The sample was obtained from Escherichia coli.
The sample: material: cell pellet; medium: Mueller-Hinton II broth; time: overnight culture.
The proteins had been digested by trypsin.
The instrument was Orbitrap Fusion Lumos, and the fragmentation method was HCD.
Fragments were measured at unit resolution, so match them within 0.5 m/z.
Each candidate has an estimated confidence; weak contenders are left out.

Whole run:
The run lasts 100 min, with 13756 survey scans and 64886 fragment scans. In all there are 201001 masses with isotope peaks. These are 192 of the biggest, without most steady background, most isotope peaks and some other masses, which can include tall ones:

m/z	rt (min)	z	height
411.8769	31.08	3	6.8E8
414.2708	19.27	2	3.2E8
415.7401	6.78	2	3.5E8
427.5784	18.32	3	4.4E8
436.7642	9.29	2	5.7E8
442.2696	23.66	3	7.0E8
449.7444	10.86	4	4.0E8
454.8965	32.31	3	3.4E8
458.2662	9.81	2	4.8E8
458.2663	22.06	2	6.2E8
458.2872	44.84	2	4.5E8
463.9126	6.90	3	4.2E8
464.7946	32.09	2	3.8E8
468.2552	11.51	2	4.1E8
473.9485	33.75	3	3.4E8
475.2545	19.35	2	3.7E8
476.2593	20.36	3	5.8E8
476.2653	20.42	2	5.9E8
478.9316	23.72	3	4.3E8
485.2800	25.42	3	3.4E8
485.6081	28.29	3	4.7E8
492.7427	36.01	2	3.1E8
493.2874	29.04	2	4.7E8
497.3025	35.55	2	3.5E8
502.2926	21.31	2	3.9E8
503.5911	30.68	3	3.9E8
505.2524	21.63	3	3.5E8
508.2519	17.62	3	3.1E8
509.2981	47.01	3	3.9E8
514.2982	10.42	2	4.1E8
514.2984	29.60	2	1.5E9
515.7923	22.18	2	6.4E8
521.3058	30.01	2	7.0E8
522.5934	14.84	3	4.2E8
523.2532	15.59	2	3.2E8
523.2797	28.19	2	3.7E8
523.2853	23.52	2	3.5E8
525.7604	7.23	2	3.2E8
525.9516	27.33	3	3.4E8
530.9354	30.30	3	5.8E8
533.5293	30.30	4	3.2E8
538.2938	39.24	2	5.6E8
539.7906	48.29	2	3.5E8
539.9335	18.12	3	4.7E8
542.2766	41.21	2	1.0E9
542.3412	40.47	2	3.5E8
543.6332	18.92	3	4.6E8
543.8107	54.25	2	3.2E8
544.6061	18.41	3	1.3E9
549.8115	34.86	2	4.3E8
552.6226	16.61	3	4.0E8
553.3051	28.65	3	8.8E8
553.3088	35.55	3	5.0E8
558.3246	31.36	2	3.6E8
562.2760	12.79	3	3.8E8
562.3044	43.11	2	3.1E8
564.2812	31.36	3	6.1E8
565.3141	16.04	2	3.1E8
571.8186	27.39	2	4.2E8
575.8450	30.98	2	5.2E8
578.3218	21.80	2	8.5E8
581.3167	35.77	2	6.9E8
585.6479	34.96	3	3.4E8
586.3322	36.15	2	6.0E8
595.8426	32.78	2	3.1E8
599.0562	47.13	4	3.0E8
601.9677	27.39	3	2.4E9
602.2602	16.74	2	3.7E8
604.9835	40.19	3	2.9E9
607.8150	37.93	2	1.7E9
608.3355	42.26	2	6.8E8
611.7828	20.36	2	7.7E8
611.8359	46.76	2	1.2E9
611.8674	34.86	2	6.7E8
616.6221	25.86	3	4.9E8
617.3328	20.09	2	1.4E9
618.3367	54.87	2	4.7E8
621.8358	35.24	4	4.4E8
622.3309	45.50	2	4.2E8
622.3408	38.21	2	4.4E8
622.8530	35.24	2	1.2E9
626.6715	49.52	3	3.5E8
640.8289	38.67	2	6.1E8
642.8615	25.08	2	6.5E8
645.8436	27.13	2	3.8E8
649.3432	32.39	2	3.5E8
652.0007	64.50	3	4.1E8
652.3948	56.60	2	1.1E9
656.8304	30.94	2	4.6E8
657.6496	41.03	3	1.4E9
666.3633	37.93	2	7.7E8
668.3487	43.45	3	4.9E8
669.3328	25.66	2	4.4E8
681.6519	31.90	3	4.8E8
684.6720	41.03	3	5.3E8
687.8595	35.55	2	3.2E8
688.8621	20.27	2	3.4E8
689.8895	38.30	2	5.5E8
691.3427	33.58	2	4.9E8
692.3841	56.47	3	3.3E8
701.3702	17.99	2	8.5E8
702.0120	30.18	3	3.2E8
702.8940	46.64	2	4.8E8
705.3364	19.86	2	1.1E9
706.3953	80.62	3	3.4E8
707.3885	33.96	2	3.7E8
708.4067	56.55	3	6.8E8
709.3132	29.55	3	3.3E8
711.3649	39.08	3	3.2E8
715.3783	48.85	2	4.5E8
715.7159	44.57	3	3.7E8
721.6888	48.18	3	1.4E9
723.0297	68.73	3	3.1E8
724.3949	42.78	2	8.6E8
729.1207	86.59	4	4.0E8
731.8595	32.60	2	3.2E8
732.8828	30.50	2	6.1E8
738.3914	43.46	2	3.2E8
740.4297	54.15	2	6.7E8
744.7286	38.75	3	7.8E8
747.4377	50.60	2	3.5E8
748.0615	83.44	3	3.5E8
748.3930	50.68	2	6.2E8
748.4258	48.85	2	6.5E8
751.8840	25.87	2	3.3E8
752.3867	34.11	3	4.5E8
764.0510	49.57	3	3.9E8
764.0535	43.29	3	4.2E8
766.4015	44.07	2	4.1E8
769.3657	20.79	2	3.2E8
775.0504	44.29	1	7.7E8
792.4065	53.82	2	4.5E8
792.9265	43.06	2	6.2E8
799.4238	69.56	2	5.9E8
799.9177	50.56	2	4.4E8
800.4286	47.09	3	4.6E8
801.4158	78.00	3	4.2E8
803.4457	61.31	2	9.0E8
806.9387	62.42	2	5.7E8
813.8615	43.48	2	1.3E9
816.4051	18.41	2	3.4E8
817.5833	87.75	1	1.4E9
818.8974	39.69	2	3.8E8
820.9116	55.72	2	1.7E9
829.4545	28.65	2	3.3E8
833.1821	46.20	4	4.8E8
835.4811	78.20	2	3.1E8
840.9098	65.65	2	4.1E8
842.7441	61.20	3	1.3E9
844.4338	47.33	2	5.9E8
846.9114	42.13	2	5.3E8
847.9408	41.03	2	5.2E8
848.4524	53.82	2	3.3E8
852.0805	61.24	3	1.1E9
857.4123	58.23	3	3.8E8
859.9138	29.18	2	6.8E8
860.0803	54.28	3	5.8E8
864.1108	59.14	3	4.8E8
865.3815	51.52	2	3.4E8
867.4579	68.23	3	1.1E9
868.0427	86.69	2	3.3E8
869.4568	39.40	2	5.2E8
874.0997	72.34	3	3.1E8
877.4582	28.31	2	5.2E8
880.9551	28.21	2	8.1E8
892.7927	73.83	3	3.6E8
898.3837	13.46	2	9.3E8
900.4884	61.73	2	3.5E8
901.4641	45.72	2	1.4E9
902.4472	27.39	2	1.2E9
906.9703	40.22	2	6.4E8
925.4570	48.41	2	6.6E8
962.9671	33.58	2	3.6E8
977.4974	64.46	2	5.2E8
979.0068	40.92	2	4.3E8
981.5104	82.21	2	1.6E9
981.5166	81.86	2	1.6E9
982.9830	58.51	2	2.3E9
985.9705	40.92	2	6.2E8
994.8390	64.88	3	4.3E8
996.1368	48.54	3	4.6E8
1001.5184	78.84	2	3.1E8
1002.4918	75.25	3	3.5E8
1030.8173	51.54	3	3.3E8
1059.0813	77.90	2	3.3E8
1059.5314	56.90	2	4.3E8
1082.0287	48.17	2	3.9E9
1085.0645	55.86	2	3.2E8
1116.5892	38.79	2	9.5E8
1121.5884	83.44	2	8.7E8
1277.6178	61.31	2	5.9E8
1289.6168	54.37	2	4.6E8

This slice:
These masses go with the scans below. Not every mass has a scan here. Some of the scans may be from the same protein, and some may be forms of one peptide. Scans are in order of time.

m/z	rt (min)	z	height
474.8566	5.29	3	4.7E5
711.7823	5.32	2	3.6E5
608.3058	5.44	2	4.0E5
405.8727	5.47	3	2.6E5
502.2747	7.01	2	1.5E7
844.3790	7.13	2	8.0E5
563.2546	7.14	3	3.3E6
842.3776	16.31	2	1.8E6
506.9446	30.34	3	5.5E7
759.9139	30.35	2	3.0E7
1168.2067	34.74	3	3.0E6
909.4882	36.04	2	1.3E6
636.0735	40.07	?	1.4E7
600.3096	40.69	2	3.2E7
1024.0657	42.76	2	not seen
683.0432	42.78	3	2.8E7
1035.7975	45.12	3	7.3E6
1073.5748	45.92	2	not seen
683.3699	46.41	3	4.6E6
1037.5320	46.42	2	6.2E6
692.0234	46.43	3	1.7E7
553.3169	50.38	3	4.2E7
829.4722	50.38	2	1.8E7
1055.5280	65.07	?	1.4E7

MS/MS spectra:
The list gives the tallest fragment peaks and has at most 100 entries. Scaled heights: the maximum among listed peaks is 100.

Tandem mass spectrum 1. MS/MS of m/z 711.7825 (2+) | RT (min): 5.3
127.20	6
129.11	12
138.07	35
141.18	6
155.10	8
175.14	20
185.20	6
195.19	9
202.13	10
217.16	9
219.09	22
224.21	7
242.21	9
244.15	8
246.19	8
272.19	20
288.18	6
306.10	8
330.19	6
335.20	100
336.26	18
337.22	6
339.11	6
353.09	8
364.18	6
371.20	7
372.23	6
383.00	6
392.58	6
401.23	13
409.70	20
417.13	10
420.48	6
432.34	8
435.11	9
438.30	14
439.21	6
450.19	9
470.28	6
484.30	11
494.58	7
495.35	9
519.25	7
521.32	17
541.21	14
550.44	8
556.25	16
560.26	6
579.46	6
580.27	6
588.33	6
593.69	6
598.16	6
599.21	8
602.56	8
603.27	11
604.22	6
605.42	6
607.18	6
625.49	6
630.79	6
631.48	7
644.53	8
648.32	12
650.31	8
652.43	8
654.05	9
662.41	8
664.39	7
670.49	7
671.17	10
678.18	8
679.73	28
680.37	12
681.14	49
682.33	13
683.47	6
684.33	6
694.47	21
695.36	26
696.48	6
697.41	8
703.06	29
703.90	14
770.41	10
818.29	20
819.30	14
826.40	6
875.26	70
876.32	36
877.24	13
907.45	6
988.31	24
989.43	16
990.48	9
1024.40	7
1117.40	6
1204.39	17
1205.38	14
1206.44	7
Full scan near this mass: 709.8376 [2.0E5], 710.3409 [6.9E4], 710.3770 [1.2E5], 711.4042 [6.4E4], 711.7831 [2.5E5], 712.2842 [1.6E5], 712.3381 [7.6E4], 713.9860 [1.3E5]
Peak identities: 175.14 [y1]; 219.09 [b2]; 288.18 [b3-H2O]; 306.10 [b3]; 335.20 [y2]; 409.70 [y6^2+]; 417.13 [b4-H2O]; 435.11 [b4]; 438.30 [y7^2+]; 450.19 [y3]; 521.32 [y4]; 605.42 [b6]; 681.14 [y5]; 682.33 [y5 13C]; 703.06 [precursor-H2O^2+]; 818.29 [y6]; 875.26 [y7]; 876.32 [y7 13C]; 988.31 [y8]; 989.43 [y8 13C]; 1117.40 [y9]; 1204.39 [y10]; 1205.38 [y10 13C]
Best match: AM[Oxidation]SEIGHC[Carbamidomethyl]ADC[Carbamidomethyl]R (99%)

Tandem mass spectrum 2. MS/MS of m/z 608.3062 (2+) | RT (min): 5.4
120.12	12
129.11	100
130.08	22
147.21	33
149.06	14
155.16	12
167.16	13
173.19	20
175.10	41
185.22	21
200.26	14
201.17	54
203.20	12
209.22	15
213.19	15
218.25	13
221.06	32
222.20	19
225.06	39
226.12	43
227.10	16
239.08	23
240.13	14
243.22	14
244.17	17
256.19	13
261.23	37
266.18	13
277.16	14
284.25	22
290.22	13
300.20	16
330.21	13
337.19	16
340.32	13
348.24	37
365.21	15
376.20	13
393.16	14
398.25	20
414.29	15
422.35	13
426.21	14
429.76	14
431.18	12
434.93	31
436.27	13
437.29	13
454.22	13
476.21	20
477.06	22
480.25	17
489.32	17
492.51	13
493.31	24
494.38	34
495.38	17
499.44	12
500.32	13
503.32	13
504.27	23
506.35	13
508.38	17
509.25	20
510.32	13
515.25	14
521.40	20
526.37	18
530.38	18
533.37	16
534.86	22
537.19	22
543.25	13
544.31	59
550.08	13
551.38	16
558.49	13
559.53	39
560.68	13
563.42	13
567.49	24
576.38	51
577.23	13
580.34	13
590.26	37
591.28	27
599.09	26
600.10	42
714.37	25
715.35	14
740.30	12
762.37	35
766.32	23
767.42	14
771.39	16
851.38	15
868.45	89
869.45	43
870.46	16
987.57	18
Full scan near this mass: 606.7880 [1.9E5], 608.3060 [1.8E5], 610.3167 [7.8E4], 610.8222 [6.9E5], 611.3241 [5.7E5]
Peak identities: 129.11 [y1-H2O]; 147.21 [y1]; 173.19 [a2]; 201.17 [b2]; 243.22 [y2-H2O]; 261.23 [y2]; 330.21 [b3-H2O]; 348.24 [b3]; 376.20 [y3]; 434.93 [y8^2+]; 504.27 [y4]; 714.37 [y6]; 715.35 [y6 13C]; 771.39 [y7]; 868.45 [y8]; 869.45 [y8 13C]
Best match: AEM[Oxidation]PGPLKDNK (99%)

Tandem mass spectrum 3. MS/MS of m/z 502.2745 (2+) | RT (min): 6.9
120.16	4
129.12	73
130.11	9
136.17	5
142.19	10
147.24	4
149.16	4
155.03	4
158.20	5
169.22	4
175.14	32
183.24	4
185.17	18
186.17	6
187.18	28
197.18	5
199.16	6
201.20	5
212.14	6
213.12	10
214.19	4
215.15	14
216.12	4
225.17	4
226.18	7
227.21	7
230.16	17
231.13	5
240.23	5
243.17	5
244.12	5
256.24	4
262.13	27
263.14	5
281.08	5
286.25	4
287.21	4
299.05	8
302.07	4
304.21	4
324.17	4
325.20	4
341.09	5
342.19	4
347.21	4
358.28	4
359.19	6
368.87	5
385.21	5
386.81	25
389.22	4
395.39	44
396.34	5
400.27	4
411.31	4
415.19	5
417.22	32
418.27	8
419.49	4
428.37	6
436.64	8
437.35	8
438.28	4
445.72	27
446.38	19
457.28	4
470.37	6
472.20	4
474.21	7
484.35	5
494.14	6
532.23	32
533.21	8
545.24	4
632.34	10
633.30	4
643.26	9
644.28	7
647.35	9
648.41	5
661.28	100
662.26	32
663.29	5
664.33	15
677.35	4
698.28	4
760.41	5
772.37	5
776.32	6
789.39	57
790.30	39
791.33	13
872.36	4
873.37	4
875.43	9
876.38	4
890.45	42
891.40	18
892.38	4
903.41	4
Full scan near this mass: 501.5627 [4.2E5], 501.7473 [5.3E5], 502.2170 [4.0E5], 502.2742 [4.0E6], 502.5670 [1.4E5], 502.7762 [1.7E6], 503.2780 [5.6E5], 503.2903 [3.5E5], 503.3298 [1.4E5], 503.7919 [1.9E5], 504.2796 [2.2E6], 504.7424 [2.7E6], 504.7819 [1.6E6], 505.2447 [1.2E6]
Peak identities: 175.14 [y1]; 187.18 [a2]; 197.18 [b2-H2O]; 215.15 [b2]; 304.21 [y2]; 325.20 [b3-H2O]; 395.39 [y6^2+]; 417.22 [y3]; 418.27 [y3 13C]; 445.72 [y7^2+]; 472.20 [b4]; 532.23 [y4]; 533.21 [y4 13C]; 643.26 [y5-H2O]; 661.28 [y5]; 662.26 [y5 13C]; 772.37 [y6-NH3]; 789.39 [y6]; 873.37 [y7-NH3]; 890.45 [y7]; 891.40 [y7 13C]
Best match: ITKEDIER (99%)

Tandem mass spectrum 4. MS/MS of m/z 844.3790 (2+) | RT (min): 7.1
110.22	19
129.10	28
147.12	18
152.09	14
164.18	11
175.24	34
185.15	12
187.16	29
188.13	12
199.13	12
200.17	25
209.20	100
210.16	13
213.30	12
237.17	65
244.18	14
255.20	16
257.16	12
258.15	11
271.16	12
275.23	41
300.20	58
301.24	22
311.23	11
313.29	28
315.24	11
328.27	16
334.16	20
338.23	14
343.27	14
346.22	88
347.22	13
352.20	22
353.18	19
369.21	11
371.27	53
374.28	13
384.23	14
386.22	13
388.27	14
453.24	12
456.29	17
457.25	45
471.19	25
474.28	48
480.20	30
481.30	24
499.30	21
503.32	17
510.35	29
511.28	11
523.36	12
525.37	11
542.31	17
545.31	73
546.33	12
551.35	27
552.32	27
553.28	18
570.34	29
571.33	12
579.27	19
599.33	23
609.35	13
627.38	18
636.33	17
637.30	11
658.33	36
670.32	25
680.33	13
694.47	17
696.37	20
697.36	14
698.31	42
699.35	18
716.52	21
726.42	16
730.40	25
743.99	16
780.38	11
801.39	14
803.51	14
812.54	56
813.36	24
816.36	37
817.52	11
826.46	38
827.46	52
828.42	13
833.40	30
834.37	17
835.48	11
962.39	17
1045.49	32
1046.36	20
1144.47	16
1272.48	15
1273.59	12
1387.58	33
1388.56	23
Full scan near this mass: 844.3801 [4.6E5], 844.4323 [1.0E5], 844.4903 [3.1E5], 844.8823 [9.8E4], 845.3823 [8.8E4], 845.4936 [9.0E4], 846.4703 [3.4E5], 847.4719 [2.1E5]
Peak identities: 175.24 [y1]; 209.20 [a2]; 237.17 [b2]; 334.16 [b3-H2O]; 352.20 [b3]; 480.20 [b4]; 510.35 [y4]; 511.28 [y4 13C]; 551.35 [a5]; 579.27 [b5]; 696.37 [y6]; 726.42 [b6]; 833.40 [y7]; 834.37 [y7 13C]; 962.39 [y8]
Best match: HVDQVM[Oxidation]EHGEYATR (99%)

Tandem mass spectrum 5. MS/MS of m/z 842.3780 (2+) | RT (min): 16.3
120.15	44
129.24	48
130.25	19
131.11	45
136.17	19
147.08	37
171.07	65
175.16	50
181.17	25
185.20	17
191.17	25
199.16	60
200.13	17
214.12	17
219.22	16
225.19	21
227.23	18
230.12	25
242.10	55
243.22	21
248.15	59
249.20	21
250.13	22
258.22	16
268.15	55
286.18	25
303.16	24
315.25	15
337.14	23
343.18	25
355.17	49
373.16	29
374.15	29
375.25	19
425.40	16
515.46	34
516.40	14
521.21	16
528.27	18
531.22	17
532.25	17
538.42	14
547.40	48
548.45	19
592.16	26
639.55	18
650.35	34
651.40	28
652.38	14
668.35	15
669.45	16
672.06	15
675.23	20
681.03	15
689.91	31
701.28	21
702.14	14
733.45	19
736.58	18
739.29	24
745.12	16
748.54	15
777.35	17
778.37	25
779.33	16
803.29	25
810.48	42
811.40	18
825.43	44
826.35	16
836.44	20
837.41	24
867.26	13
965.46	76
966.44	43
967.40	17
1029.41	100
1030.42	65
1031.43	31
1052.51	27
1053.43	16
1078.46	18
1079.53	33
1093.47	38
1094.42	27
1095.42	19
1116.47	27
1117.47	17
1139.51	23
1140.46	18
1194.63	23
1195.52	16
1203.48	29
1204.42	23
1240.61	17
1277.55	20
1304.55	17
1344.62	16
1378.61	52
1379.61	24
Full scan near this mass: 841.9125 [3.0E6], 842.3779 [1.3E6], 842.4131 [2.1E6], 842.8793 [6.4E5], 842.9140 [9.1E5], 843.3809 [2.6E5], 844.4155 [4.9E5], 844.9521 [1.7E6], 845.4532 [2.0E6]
Peak identities: 175.16 [y1]; 191.17 [a2]; 219.22 [b2]; 286.18 [y2-NH3]; 303.16 [y2]; 374.15 [y3]; 521.21 [y4]; 547.40 [y9^2+]; 592.16 [y5]; 733.45 [y13^2+]; 739.29 [y6]; 867.26 [y7]; 1093.47 [y9]; 1094.42 [y9 13C]
Best match: FAPTSSPEQM[Oxidation]AM[Oxidation]AQR (90%)

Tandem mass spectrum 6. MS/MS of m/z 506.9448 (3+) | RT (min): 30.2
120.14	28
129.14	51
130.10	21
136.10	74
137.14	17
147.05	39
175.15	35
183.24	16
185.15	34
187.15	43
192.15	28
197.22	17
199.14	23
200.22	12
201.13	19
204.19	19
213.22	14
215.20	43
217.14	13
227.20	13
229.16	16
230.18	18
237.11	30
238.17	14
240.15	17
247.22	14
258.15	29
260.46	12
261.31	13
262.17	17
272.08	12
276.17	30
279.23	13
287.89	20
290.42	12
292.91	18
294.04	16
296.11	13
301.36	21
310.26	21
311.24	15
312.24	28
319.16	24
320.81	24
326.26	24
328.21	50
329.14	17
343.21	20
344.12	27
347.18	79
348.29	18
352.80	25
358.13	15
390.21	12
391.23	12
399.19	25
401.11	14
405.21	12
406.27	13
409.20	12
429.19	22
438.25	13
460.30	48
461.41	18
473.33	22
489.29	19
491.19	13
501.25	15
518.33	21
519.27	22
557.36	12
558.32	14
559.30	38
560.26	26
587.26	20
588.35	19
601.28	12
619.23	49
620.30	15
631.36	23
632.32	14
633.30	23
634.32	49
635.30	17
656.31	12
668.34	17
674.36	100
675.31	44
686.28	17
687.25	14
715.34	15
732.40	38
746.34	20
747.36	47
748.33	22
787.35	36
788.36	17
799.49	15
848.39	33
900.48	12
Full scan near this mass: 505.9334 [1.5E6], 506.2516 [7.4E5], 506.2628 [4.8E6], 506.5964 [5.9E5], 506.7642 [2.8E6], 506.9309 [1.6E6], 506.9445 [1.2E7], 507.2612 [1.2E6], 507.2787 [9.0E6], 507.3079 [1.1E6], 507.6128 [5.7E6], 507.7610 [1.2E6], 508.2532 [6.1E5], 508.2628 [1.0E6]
Peak identities: 129.14 [y1-H2O]; 147.05 [y1]; 258.15 [y2-H2O]; 262.17 [b2]; 276.17 [y2]; 310.26 [b5^2+]; 347.18 [y3]; 390.21 [b3]; 460.30 [y4]; 461.41 [y4 13C]; 491.19 [b4]; 559.30 [y5]; 601.28 [b5-H2O]; 619.23 [b5]; 620.30 [b5 13C]; 674.36 [y6]; 675.31 [y6 13C]; 732.40 [b6]; 787.35 [y7]; 788.36 [y7 13C]; 900.48 [y8]
Best match: M[Oxidation]NKTQLIDVIAEK (99%)

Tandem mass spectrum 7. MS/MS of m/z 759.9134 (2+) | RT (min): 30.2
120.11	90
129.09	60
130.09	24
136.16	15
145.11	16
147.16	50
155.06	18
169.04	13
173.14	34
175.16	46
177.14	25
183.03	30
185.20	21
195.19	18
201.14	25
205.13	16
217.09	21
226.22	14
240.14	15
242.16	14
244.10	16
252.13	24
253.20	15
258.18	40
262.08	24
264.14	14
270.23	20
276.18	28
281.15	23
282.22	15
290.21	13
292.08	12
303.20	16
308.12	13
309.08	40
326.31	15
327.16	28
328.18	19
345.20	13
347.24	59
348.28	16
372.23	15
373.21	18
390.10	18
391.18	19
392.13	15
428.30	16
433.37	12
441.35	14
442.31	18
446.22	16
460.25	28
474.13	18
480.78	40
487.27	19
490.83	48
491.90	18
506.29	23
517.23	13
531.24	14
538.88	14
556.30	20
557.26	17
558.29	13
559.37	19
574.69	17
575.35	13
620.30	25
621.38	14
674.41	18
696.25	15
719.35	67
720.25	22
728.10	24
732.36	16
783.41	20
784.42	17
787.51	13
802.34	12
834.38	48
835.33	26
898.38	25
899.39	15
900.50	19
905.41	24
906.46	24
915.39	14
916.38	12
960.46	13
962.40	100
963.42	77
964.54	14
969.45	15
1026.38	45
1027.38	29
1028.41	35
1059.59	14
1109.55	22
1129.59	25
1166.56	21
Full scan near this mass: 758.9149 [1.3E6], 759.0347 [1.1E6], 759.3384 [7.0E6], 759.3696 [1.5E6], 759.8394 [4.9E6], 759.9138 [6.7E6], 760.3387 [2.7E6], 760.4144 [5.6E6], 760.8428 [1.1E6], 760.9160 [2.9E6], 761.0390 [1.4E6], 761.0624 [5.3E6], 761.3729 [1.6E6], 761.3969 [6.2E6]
Same neutral mass as scan 6, at another charge and at about the same time. Shared peaks include scan 6's y1, y2, y3, y4, y5, y6, y7 and y8.
Peak identities: 120.11 [a1]; 129.09 [y1-H2O]; 147.16 [y1]; 244.10 [b2-H2O]; 262.08 [b2]; 276.18 [y2]; 347.24 [y3]; 372.23 [b3-H2O]; 373.21 [b3-NH3]; 390.10 [b3]; 460.25 [y4]; 474.13 [b4-NH3]; 480.78 [b8^2+]; 559.37 [y5]; 674.41 [y6]; 732.36 [b6]; 787.51 [y7]; 900.50 [y8]; 960.46 [b8]; 1028.41 [y9]; 1059.59 [b9]; 1129.59 [y10]
Best match: M[Oxidation]NKTQLIDVIAEK (99%)

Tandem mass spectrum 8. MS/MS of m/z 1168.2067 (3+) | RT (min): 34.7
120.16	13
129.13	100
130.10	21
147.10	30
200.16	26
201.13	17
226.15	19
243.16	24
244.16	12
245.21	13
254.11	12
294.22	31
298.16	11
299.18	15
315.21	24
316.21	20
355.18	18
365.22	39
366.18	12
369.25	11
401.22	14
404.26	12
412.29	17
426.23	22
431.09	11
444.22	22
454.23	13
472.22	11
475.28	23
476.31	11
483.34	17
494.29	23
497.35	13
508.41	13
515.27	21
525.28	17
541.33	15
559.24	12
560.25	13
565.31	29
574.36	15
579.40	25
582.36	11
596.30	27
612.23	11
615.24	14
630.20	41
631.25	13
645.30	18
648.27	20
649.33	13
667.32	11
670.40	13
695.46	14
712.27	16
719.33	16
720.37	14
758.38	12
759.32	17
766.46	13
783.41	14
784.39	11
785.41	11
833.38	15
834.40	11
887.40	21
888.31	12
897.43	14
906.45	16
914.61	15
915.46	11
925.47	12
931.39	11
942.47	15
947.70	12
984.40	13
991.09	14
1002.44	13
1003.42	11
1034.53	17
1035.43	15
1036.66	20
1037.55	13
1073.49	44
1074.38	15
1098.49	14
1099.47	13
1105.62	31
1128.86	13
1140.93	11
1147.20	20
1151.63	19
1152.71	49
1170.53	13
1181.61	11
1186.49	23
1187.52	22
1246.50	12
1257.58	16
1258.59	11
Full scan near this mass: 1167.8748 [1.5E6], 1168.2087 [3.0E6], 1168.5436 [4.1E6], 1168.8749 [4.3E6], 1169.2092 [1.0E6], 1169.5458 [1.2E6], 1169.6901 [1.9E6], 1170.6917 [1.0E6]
Peak identities: 120.16 [Imm-F]; 129.13 [y1-H2O]; 147.10 [y1]; 294.22 [y2]; 365.22 [y3]; 366.18 [y3 13C]; 494.29 [y4]; 515.27 [b5]; 1073.49 [b20^2+]; 1152.71 [b10]; 1181.61 [a11]
Best match: TASRVVYMEN[Deamidated]GHIVEQGDASC[Carbamidomethyl]FTEPQTEAFK (45%); else TASRVVYMENGHIVEQGDASC[Carbamidomethyl]FTEPQTEAFK picked at isotope +1 (25%)
The extra dalton could be deamidation or an isotope peak.

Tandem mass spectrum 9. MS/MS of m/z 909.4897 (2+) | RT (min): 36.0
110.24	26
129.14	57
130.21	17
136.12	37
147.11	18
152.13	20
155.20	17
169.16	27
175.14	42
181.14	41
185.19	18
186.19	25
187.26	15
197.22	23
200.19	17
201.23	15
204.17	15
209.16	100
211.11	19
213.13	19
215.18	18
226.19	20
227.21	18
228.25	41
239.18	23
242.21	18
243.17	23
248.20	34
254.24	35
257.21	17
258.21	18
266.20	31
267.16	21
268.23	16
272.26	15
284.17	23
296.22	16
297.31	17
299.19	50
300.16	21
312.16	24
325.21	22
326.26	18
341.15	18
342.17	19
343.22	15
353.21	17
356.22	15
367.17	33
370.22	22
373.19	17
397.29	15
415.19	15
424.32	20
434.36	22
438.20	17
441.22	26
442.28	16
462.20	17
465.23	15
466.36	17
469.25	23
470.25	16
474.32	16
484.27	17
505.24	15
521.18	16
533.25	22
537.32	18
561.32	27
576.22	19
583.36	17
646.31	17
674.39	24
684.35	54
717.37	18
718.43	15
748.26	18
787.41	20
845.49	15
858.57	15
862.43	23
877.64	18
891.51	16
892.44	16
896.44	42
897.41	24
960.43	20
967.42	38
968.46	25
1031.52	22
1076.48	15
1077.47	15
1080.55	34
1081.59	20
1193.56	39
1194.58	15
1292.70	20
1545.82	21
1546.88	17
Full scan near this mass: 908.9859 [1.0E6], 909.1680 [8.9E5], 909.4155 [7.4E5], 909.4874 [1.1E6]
Peak identities: 175.14 [y1]; 181.14 [a2]; 209.16 [b2]; 248.20 [b3-H2O]; 266.20 [b3]; 434.36 [a5]; 462.20 [b5]; 533.25 [a6]; 561.32 [b6]; 583.36 [y5-H2O]; 674.39 [b7]; 748.26 [y6]; 787.41 [b8]; 858.57 [b9]; 960.43 [y8]; 1031.52 [y9]
Best match: HAGPVVLIAPDM[Oxidation]QNALR (99%)

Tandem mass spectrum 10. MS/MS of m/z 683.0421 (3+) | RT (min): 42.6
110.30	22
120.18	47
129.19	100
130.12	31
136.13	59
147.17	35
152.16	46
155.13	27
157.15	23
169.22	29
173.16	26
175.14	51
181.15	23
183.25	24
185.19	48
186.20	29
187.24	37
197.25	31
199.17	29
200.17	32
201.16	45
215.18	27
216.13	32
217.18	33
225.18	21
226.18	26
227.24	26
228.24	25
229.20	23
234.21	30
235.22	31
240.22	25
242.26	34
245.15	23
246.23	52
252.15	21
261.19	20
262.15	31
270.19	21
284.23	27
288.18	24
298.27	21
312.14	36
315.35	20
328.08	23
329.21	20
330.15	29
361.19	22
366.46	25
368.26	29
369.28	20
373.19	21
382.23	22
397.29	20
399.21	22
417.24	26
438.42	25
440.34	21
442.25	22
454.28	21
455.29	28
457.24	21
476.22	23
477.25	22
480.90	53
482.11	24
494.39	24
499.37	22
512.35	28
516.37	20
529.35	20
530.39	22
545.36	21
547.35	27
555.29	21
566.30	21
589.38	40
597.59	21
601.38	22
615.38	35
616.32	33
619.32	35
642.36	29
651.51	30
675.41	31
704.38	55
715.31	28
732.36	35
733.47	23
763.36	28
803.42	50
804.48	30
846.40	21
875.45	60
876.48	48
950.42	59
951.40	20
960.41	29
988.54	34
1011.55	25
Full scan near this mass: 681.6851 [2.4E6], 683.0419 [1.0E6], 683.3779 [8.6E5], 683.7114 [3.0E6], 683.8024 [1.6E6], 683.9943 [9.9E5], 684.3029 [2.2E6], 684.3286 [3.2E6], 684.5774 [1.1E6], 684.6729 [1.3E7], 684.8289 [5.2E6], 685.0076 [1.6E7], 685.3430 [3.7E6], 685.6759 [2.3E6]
Against scan 6, this peptide measures about 528.29 Da heavier. The peaks in common include scan 6's b2, b5, b6 and y1. Shifted by that mass: that scan's y2 to 804.48 (y7 here), y3 to 875.45 (y8 here), y4 to 988.54 (y9 here).
Peak identities: 147.17 [y1]; 234.21 [y2]; 246.23 [b4^2+]; 262.15 [b2]; 330.15 [y3-NH3 or y9^3+]; 373.19 [b3-NH3]; 438.42 [y8^2+]; 476.22 [y4]; 480.90 [b8^2+]; 530.39 [b9^2+]; 547.35 [y5]; 619.32 [b5]; 675.41 [y6]; 715.31 [b6-NH3 or y13^2+]; 732.36 [b6]; 804.48 [y7]; 875.45 [y8]; 950.42 [y17^2+]; 960.41 [b8]; 988.54 [y9]
Best match: M[Oxidation]NKTQLIDVIAEKAELSK (99%)

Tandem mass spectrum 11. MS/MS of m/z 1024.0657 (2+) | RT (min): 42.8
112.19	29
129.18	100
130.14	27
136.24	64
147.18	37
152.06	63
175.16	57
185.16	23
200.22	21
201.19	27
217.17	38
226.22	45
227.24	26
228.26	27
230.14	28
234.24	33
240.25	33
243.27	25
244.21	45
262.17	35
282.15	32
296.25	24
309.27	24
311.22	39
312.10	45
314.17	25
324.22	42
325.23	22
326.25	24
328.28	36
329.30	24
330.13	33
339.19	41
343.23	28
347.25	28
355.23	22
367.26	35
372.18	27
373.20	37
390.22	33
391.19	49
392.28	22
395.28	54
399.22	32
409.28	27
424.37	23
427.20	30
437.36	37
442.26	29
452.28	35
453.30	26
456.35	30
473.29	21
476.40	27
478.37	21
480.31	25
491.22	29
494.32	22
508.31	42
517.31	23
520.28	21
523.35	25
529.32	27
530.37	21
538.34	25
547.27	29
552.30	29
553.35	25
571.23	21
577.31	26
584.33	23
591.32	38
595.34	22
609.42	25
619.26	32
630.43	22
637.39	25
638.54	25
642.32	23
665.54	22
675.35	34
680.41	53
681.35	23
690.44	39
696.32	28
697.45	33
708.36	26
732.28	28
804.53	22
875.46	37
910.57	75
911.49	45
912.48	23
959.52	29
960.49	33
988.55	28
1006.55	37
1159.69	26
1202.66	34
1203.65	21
The same neutral mass as scan 10, in a different charge state and at about the same time. Recurring here: scan 10's y1, y2, y4, y5, y6, y7, y8 and y9.
Peak identities: 129.18 [y1-H2O]; 147.18 [y1]; 234.24 [y2]; 262.17 [b2]; 347.25 [y3]; 372.18 [b3-H2O]; 373.20 [b3-NH3]; 390.22 [b3]; 473.29 [b4-H2O]; 476.40 [y4]; 491.22 [b4]; 529.32 [y5-H2O]; 547.27 [y5]; 619.26 [b5]; 675.35 [y6]; 732.28 [b6]; 804.53 [y7]; 875.46 [y8]; 960.49 [b8]; 988.55 [y9]; 1202.66 [y11]; 1203.65 [y11 13C]
Best match: M[Oxidation]NKTQLIDVIAEKAELSK (90%)

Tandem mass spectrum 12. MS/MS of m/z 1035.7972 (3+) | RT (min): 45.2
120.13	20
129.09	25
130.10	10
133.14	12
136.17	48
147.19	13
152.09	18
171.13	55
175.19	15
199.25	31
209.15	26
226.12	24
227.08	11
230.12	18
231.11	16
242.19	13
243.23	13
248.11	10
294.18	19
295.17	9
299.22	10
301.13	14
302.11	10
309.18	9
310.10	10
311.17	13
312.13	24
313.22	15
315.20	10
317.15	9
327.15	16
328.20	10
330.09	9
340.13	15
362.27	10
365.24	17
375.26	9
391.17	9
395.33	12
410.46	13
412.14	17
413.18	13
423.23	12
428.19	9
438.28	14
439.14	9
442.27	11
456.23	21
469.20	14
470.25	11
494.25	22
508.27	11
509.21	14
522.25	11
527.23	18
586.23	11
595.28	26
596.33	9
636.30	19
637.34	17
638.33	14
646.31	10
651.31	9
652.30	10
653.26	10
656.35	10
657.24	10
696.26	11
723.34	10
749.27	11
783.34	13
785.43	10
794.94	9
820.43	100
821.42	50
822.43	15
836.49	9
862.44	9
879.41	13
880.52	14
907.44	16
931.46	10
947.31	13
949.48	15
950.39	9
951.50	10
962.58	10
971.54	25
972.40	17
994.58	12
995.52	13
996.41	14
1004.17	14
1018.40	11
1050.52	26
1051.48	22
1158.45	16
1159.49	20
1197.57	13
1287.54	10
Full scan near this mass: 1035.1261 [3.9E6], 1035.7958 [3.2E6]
Peak identities: 120.13 [Imm-F]; 129.09 [y1-H2O]; 136.17 [Imm-Y]; 147.19 [y1]; 171.13 [a2]; 199.25 [b2]; 294.18 [y2]; 362.27 [b3 or y6^2+]; 365.24 [y3]; 494.25 [y4]; 509.21 [b4]; 595.28 [y5]; 596.33 [y5 13C]; 723.34 [y6]; 794.94 [b14^2+]; 820.43 [y7]; 821.42 [y7 13C]; 931.46 [y8-H2O]; 947.31 [b8]; 949.48 [y8]; 950.39 [y8 13C]; 1050.52 [y9]; 1051.48 [y9 13C]; 1159.49 [b10]; 1197.57 [y10]
Best match: VVYM[Oxidation]EN[Deamidated]GHIVEQGDASC[Carbamidomethyl]FTEPQTEAFK picked at isotope +2 (85%)

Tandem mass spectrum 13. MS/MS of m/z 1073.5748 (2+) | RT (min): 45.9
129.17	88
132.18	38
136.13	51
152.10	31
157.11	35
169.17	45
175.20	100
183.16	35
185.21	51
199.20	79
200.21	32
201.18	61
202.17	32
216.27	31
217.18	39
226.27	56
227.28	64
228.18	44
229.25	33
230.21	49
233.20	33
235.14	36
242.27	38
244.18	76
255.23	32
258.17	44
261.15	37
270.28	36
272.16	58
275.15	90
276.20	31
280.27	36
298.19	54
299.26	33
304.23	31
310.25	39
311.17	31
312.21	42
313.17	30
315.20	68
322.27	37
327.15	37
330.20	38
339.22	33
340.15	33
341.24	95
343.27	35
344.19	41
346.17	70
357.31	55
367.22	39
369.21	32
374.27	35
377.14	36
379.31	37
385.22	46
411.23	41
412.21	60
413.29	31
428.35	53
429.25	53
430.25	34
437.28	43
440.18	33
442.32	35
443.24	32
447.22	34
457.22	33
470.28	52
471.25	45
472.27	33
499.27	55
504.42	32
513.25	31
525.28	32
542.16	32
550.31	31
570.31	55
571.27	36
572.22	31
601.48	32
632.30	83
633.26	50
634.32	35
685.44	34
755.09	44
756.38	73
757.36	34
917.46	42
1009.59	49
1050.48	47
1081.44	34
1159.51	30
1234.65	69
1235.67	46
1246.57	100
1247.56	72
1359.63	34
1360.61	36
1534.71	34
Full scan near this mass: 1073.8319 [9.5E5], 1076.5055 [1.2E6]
Peak identities: 157.11 [y1-H2O]; 175.20 [y1]; 183.16 [b2-H2O]; 201.18 [b2]; 244.18 [a3]; 272.16 [b3]; 367.22 [b4-H2O]; 385.22 [b4]; 513.25 [b5]; 1050.48 [y10]; 1234.65 [y12]; 1235.67 [y12 13C]; 1534.71 [y15]
Best match: EAAIQVSNVAIFNAATGKADR (90%)

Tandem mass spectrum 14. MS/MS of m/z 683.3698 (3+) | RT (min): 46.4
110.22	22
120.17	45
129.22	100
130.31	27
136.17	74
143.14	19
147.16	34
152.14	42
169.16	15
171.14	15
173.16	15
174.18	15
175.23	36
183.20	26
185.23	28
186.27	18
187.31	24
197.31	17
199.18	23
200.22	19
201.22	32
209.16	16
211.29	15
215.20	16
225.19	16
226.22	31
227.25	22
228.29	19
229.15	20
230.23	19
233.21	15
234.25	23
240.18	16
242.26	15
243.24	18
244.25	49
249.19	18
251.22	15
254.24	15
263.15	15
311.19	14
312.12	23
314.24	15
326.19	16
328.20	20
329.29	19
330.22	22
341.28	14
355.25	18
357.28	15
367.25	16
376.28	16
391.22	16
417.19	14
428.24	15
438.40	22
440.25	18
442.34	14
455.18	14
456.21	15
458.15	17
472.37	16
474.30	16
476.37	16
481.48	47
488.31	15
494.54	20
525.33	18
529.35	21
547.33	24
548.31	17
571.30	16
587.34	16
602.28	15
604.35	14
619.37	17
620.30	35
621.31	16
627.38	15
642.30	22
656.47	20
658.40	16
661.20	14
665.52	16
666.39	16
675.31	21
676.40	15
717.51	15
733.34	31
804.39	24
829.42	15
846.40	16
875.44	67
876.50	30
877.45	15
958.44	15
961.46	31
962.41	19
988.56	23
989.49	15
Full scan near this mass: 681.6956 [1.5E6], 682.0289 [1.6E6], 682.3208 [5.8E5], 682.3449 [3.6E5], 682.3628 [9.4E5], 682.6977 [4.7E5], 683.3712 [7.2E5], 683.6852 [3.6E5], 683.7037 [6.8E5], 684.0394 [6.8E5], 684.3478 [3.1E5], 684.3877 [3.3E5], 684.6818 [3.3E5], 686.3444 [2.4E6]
Against scan 11, the neutral mass is about 0.97 Da heavier. Recurring here: that scan's y1, y2, y5, y6, y7, y8 and y9.
Peak identities: 120.17 [a1]; 147.16 [y1]; 234.25 [y2]; 263.15 [b2]; 330.22 [y3-NH3 or y9^3+]; 367.25 [b6^2+]; 391.22 [b3]; 481.48 [b8^2+]; 547.33 [y5]; 587.34 [b10^2+]; 602.28 [b5-H2O or y11^2+]; 620.30 [b5]; 621.31 [b5 13C]; 658.40 [y12^2+ or y6-NH3]; 675.31 [y6]; 733.34 [b6]; 804.39 [y7]; 829.42 [y15^2+ or b7-NH3]; 846.40 [b7]; 875.44 [y8]; 876.50 [y8 13C]; 961.46 [b8]; 962.41 [b8 13C]; 988.56 [y9]; 989.49 [y9 13C]
Best match: M[Oxidation]N[Deamidated]KTQLIDVIAEKAELSK (99%)

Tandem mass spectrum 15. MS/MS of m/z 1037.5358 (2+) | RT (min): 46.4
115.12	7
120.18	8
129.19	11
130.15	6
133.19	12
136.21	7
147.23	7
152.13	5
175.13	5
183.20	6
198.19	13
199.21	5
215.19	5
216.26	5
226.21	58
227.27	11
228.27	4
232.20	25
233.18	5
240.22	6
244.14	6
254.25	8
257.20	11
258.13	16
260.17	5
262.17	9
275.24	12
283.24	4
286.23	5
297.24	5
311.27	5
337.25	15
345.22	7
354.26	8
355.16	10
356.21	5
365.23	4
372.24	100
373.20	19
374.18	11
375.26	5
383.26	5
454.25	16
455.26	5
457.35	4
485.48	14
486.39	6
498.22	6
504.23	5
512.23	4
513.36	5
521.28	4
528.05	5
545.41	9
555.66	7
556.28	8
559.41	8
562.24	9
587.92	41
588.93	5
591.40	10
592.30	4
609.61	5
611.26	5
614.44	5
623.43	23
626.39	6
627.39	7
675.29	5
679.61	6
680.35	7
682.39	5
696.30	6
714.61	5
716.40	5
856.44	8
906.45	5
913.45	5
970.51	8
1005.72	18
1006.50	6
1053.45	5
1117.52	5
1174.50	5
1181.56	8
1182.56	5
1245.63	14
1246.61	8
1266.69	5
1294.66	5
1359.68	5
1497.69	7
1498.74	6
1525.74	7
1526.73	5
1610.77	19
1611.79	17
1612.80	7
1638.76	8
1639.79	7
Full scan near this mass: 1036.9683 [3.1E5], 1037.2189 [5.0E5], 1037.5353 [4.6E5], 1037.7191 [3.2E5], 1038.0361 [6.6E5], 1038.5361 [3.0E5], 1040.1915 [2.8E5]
Peak identities: 120.18 [Imm-F]; 129.19 [a1 or y1-H2O]; 147.23 [y1]; 226.21 [a2]; 254.25 [b2]; 257.20 [y2-H2O]; 258.13 [y2-NH3]; 275.24 [y2]; 354.26 [y3-H2O]; 355.16 [a3 or y3-NH3]; 365.23 [b3-H2O]; 372.24 [y3]; 373.20 [y3 13C]; 383.26 [b3]; 454.25 [a4]; 485.48 [y4]; 486.39 [y4 13C]; 556.28 [y5]; 587.92 [b12^2+]; 611.26 [b5-H2O]; 623.43 [b13^2+]; 716.40 [y6]; 856.44 [b8]; 913.45 [b9]; 970.51 [b10]; 1117.52 [b11]; 1174.50 [b12]; 1245.63 [b13]; 1246.61 [b13 13C]
Best match: RPEVM[Oxidation]GGLGGFGALC[Carbamidomethyl]ALPQK (99%)

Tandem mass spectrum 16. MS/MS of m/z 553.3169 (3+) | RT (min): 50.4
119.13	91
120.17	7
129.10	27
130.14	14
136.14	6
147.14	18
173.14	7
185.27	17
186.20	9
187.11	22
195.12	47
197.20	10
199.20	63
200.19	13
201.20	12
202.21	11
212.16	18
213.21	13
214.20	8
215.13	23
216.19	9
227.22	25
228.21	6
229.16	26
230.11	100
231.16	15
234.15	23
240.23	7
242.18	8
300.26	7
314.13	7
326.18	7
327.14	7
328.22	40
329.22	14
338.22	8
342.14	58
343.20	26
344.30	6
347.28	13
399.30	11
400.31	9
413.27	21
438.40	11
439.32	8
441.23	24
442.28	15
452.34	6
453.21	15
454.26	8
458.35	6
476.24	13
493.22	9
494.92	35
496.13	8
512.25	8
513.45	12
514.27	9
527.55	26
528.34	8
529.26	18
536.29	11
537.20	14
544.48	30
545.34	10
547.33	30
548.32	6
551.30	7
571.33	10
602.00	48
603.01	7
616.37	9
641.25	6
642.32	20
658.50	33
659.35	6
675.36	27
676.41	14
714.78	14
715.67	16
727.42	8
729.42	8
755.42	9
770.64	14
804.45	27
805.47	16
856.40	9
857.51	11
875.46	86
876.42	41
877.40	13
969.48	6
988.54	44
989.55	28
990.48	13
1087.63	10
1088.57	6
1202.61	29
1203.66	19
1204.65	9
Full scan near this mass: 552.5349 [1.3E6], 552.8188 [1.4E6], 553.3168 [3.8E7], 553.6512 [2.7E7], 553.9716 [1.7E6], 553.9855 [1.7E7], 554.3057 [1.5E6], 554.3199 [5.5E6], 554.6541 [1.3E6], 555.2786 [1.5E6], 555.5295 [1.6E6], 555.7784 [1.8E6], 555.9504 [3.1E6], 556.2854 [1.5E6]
Against scan 10, the neutral mass is about 389.18 Da lighter. Shared peaks include that scan's y2, y4, y5, y6, y7, y8, y8^2+ and y9. Moved by the same mass: that scan's b5 to 230.11 (b2 here), b8 to 571.33 (b5 here).
Peak identities: 129.10 [y1-H2O]; 147.14 [y1]; 230.11 [b2]; 234.15 [y2]; 326.18 [b3-NH3]; 338.22 [y6^2+]; 347.28 [y3]; 438.40 [y8^2+]; 476.24 [y4]; 494.92 [y9^2+]; 529.26 [y5-H2O]; 544.48 [y10^2+]; 547.33 [y5]; 548.32 [y5 13C]; 571.33 [b5]; 602.00 [y11^2+]; 658.50 [y12^2+]; 675.36 [y6]; 676.41 [y6 13C]; 804.45 [y7]; 805.47 [y7 13C]; 857.51 [y8-H2O]; 875.46 [y8]; 876.42 [y8 13C]; 988.54 [y9]; 989.55 [y9 13C]; 1087.63 [y10]; 1088.57 [y10 13C]; 1202.61 [y11]; 1203.66 [y11 13C]
Best match: TQLIDVIAEKAELSK (99%)

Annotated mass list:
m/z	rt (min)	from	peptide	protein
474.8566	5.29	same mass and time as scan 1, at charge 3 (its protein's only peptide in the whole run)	AM[Oxidation]SEIGHC[Carbamidomethyl]ADC[Carbamidomethyl]R	recR (rests on one peptide)
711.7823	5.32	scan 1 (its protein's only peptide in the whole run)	AM[Oxidation]SEIGHC[Carbamidomethyl]ADC[Carbamidomethyl]R	recR (rests on one peptide)
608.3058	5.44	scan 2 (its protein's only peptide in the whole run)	AEM[Oxidation]PGPLKDNK	trkH (rests on one peptide)
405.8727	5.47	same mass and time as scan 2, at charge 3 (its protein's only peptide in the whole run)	AEM[Oxidation]PGPLKDNK	trkH (rests on one peptide)
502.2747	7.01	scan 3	ITKEDIER	cydB
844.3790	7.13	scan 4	HVDQVM[Oxidation]EHGEYATR	mfd
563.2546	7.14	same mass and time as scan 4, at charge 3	HVDQVM[Oxidation]EHGEYATR	mfd
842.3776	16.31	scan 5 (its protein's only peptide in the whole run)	FAPTSSPEQM[Oxidation]AM[Oxidation]AQR	guaD (rests on one peptide)
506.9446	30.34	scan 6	M[Oxidation]NKTQLIDVIAEK	hupA
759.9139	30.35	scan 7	M[Oxidation]NKTQLIDVIAEK	hupA
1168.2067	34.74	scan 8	TASRVVYMEN[Deamidated]GHIVEQGDASC[Carbamidomethyl]FTEPQTEAFK (only a guess)	artP, if the peptide is right
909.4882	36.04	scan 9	HAGPVVLIAPDM[Oxidation]QNALR	mfd
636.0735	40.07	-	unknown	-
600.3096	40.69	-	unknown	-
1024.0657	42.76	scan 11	M[Oxidation]NKTQLIDVIAEKAELSK	hupA
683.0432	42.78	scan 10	M[Oxidation]NKTQLIDVIAEKAELSK	hupA
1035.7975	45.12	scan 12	VVYM[Oxidation]EN[Deamidated]GHIVEQGDASC[Carbamidomethyl]FTEPQTEAFK picked at isotope +2	artP
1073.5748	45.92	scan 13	EAAIQVSNVAIFNAATGKADR	rplX
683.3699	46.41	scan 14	M[Oxidation]N[Deamidated]KTQLIDVIAEKAELSK	hupA
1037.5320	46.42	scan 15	RPEVM[Oxidation]GGLGGFGALC[Carbamidomethyl]ALPQK	purM
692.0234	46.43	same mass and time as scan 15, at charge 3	RPEVM[Oxidation]GGLGGFGALC[Carbamidomethyl]ALPQK	purM
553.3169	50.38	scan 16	TQLIDVIAEKAELSK	hupA
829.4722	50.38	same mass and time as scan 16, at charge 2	TQLIDVIAEKAELSK	hupA
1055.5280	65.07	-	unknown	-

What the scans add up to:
- Scans 4 and 9: 2 peptides of Transcription-repair-coupling factor (mfd, P30958). These scans cover residues 38-54 and 152-165 of its 1148 residues.
- Scans 6, 7, 10, 11, 14 and 16: 3 peptides of DNA-binding protein HU-alpha (hupA, P0ACF2). These scans cover residues 1-18 of its 90 residues.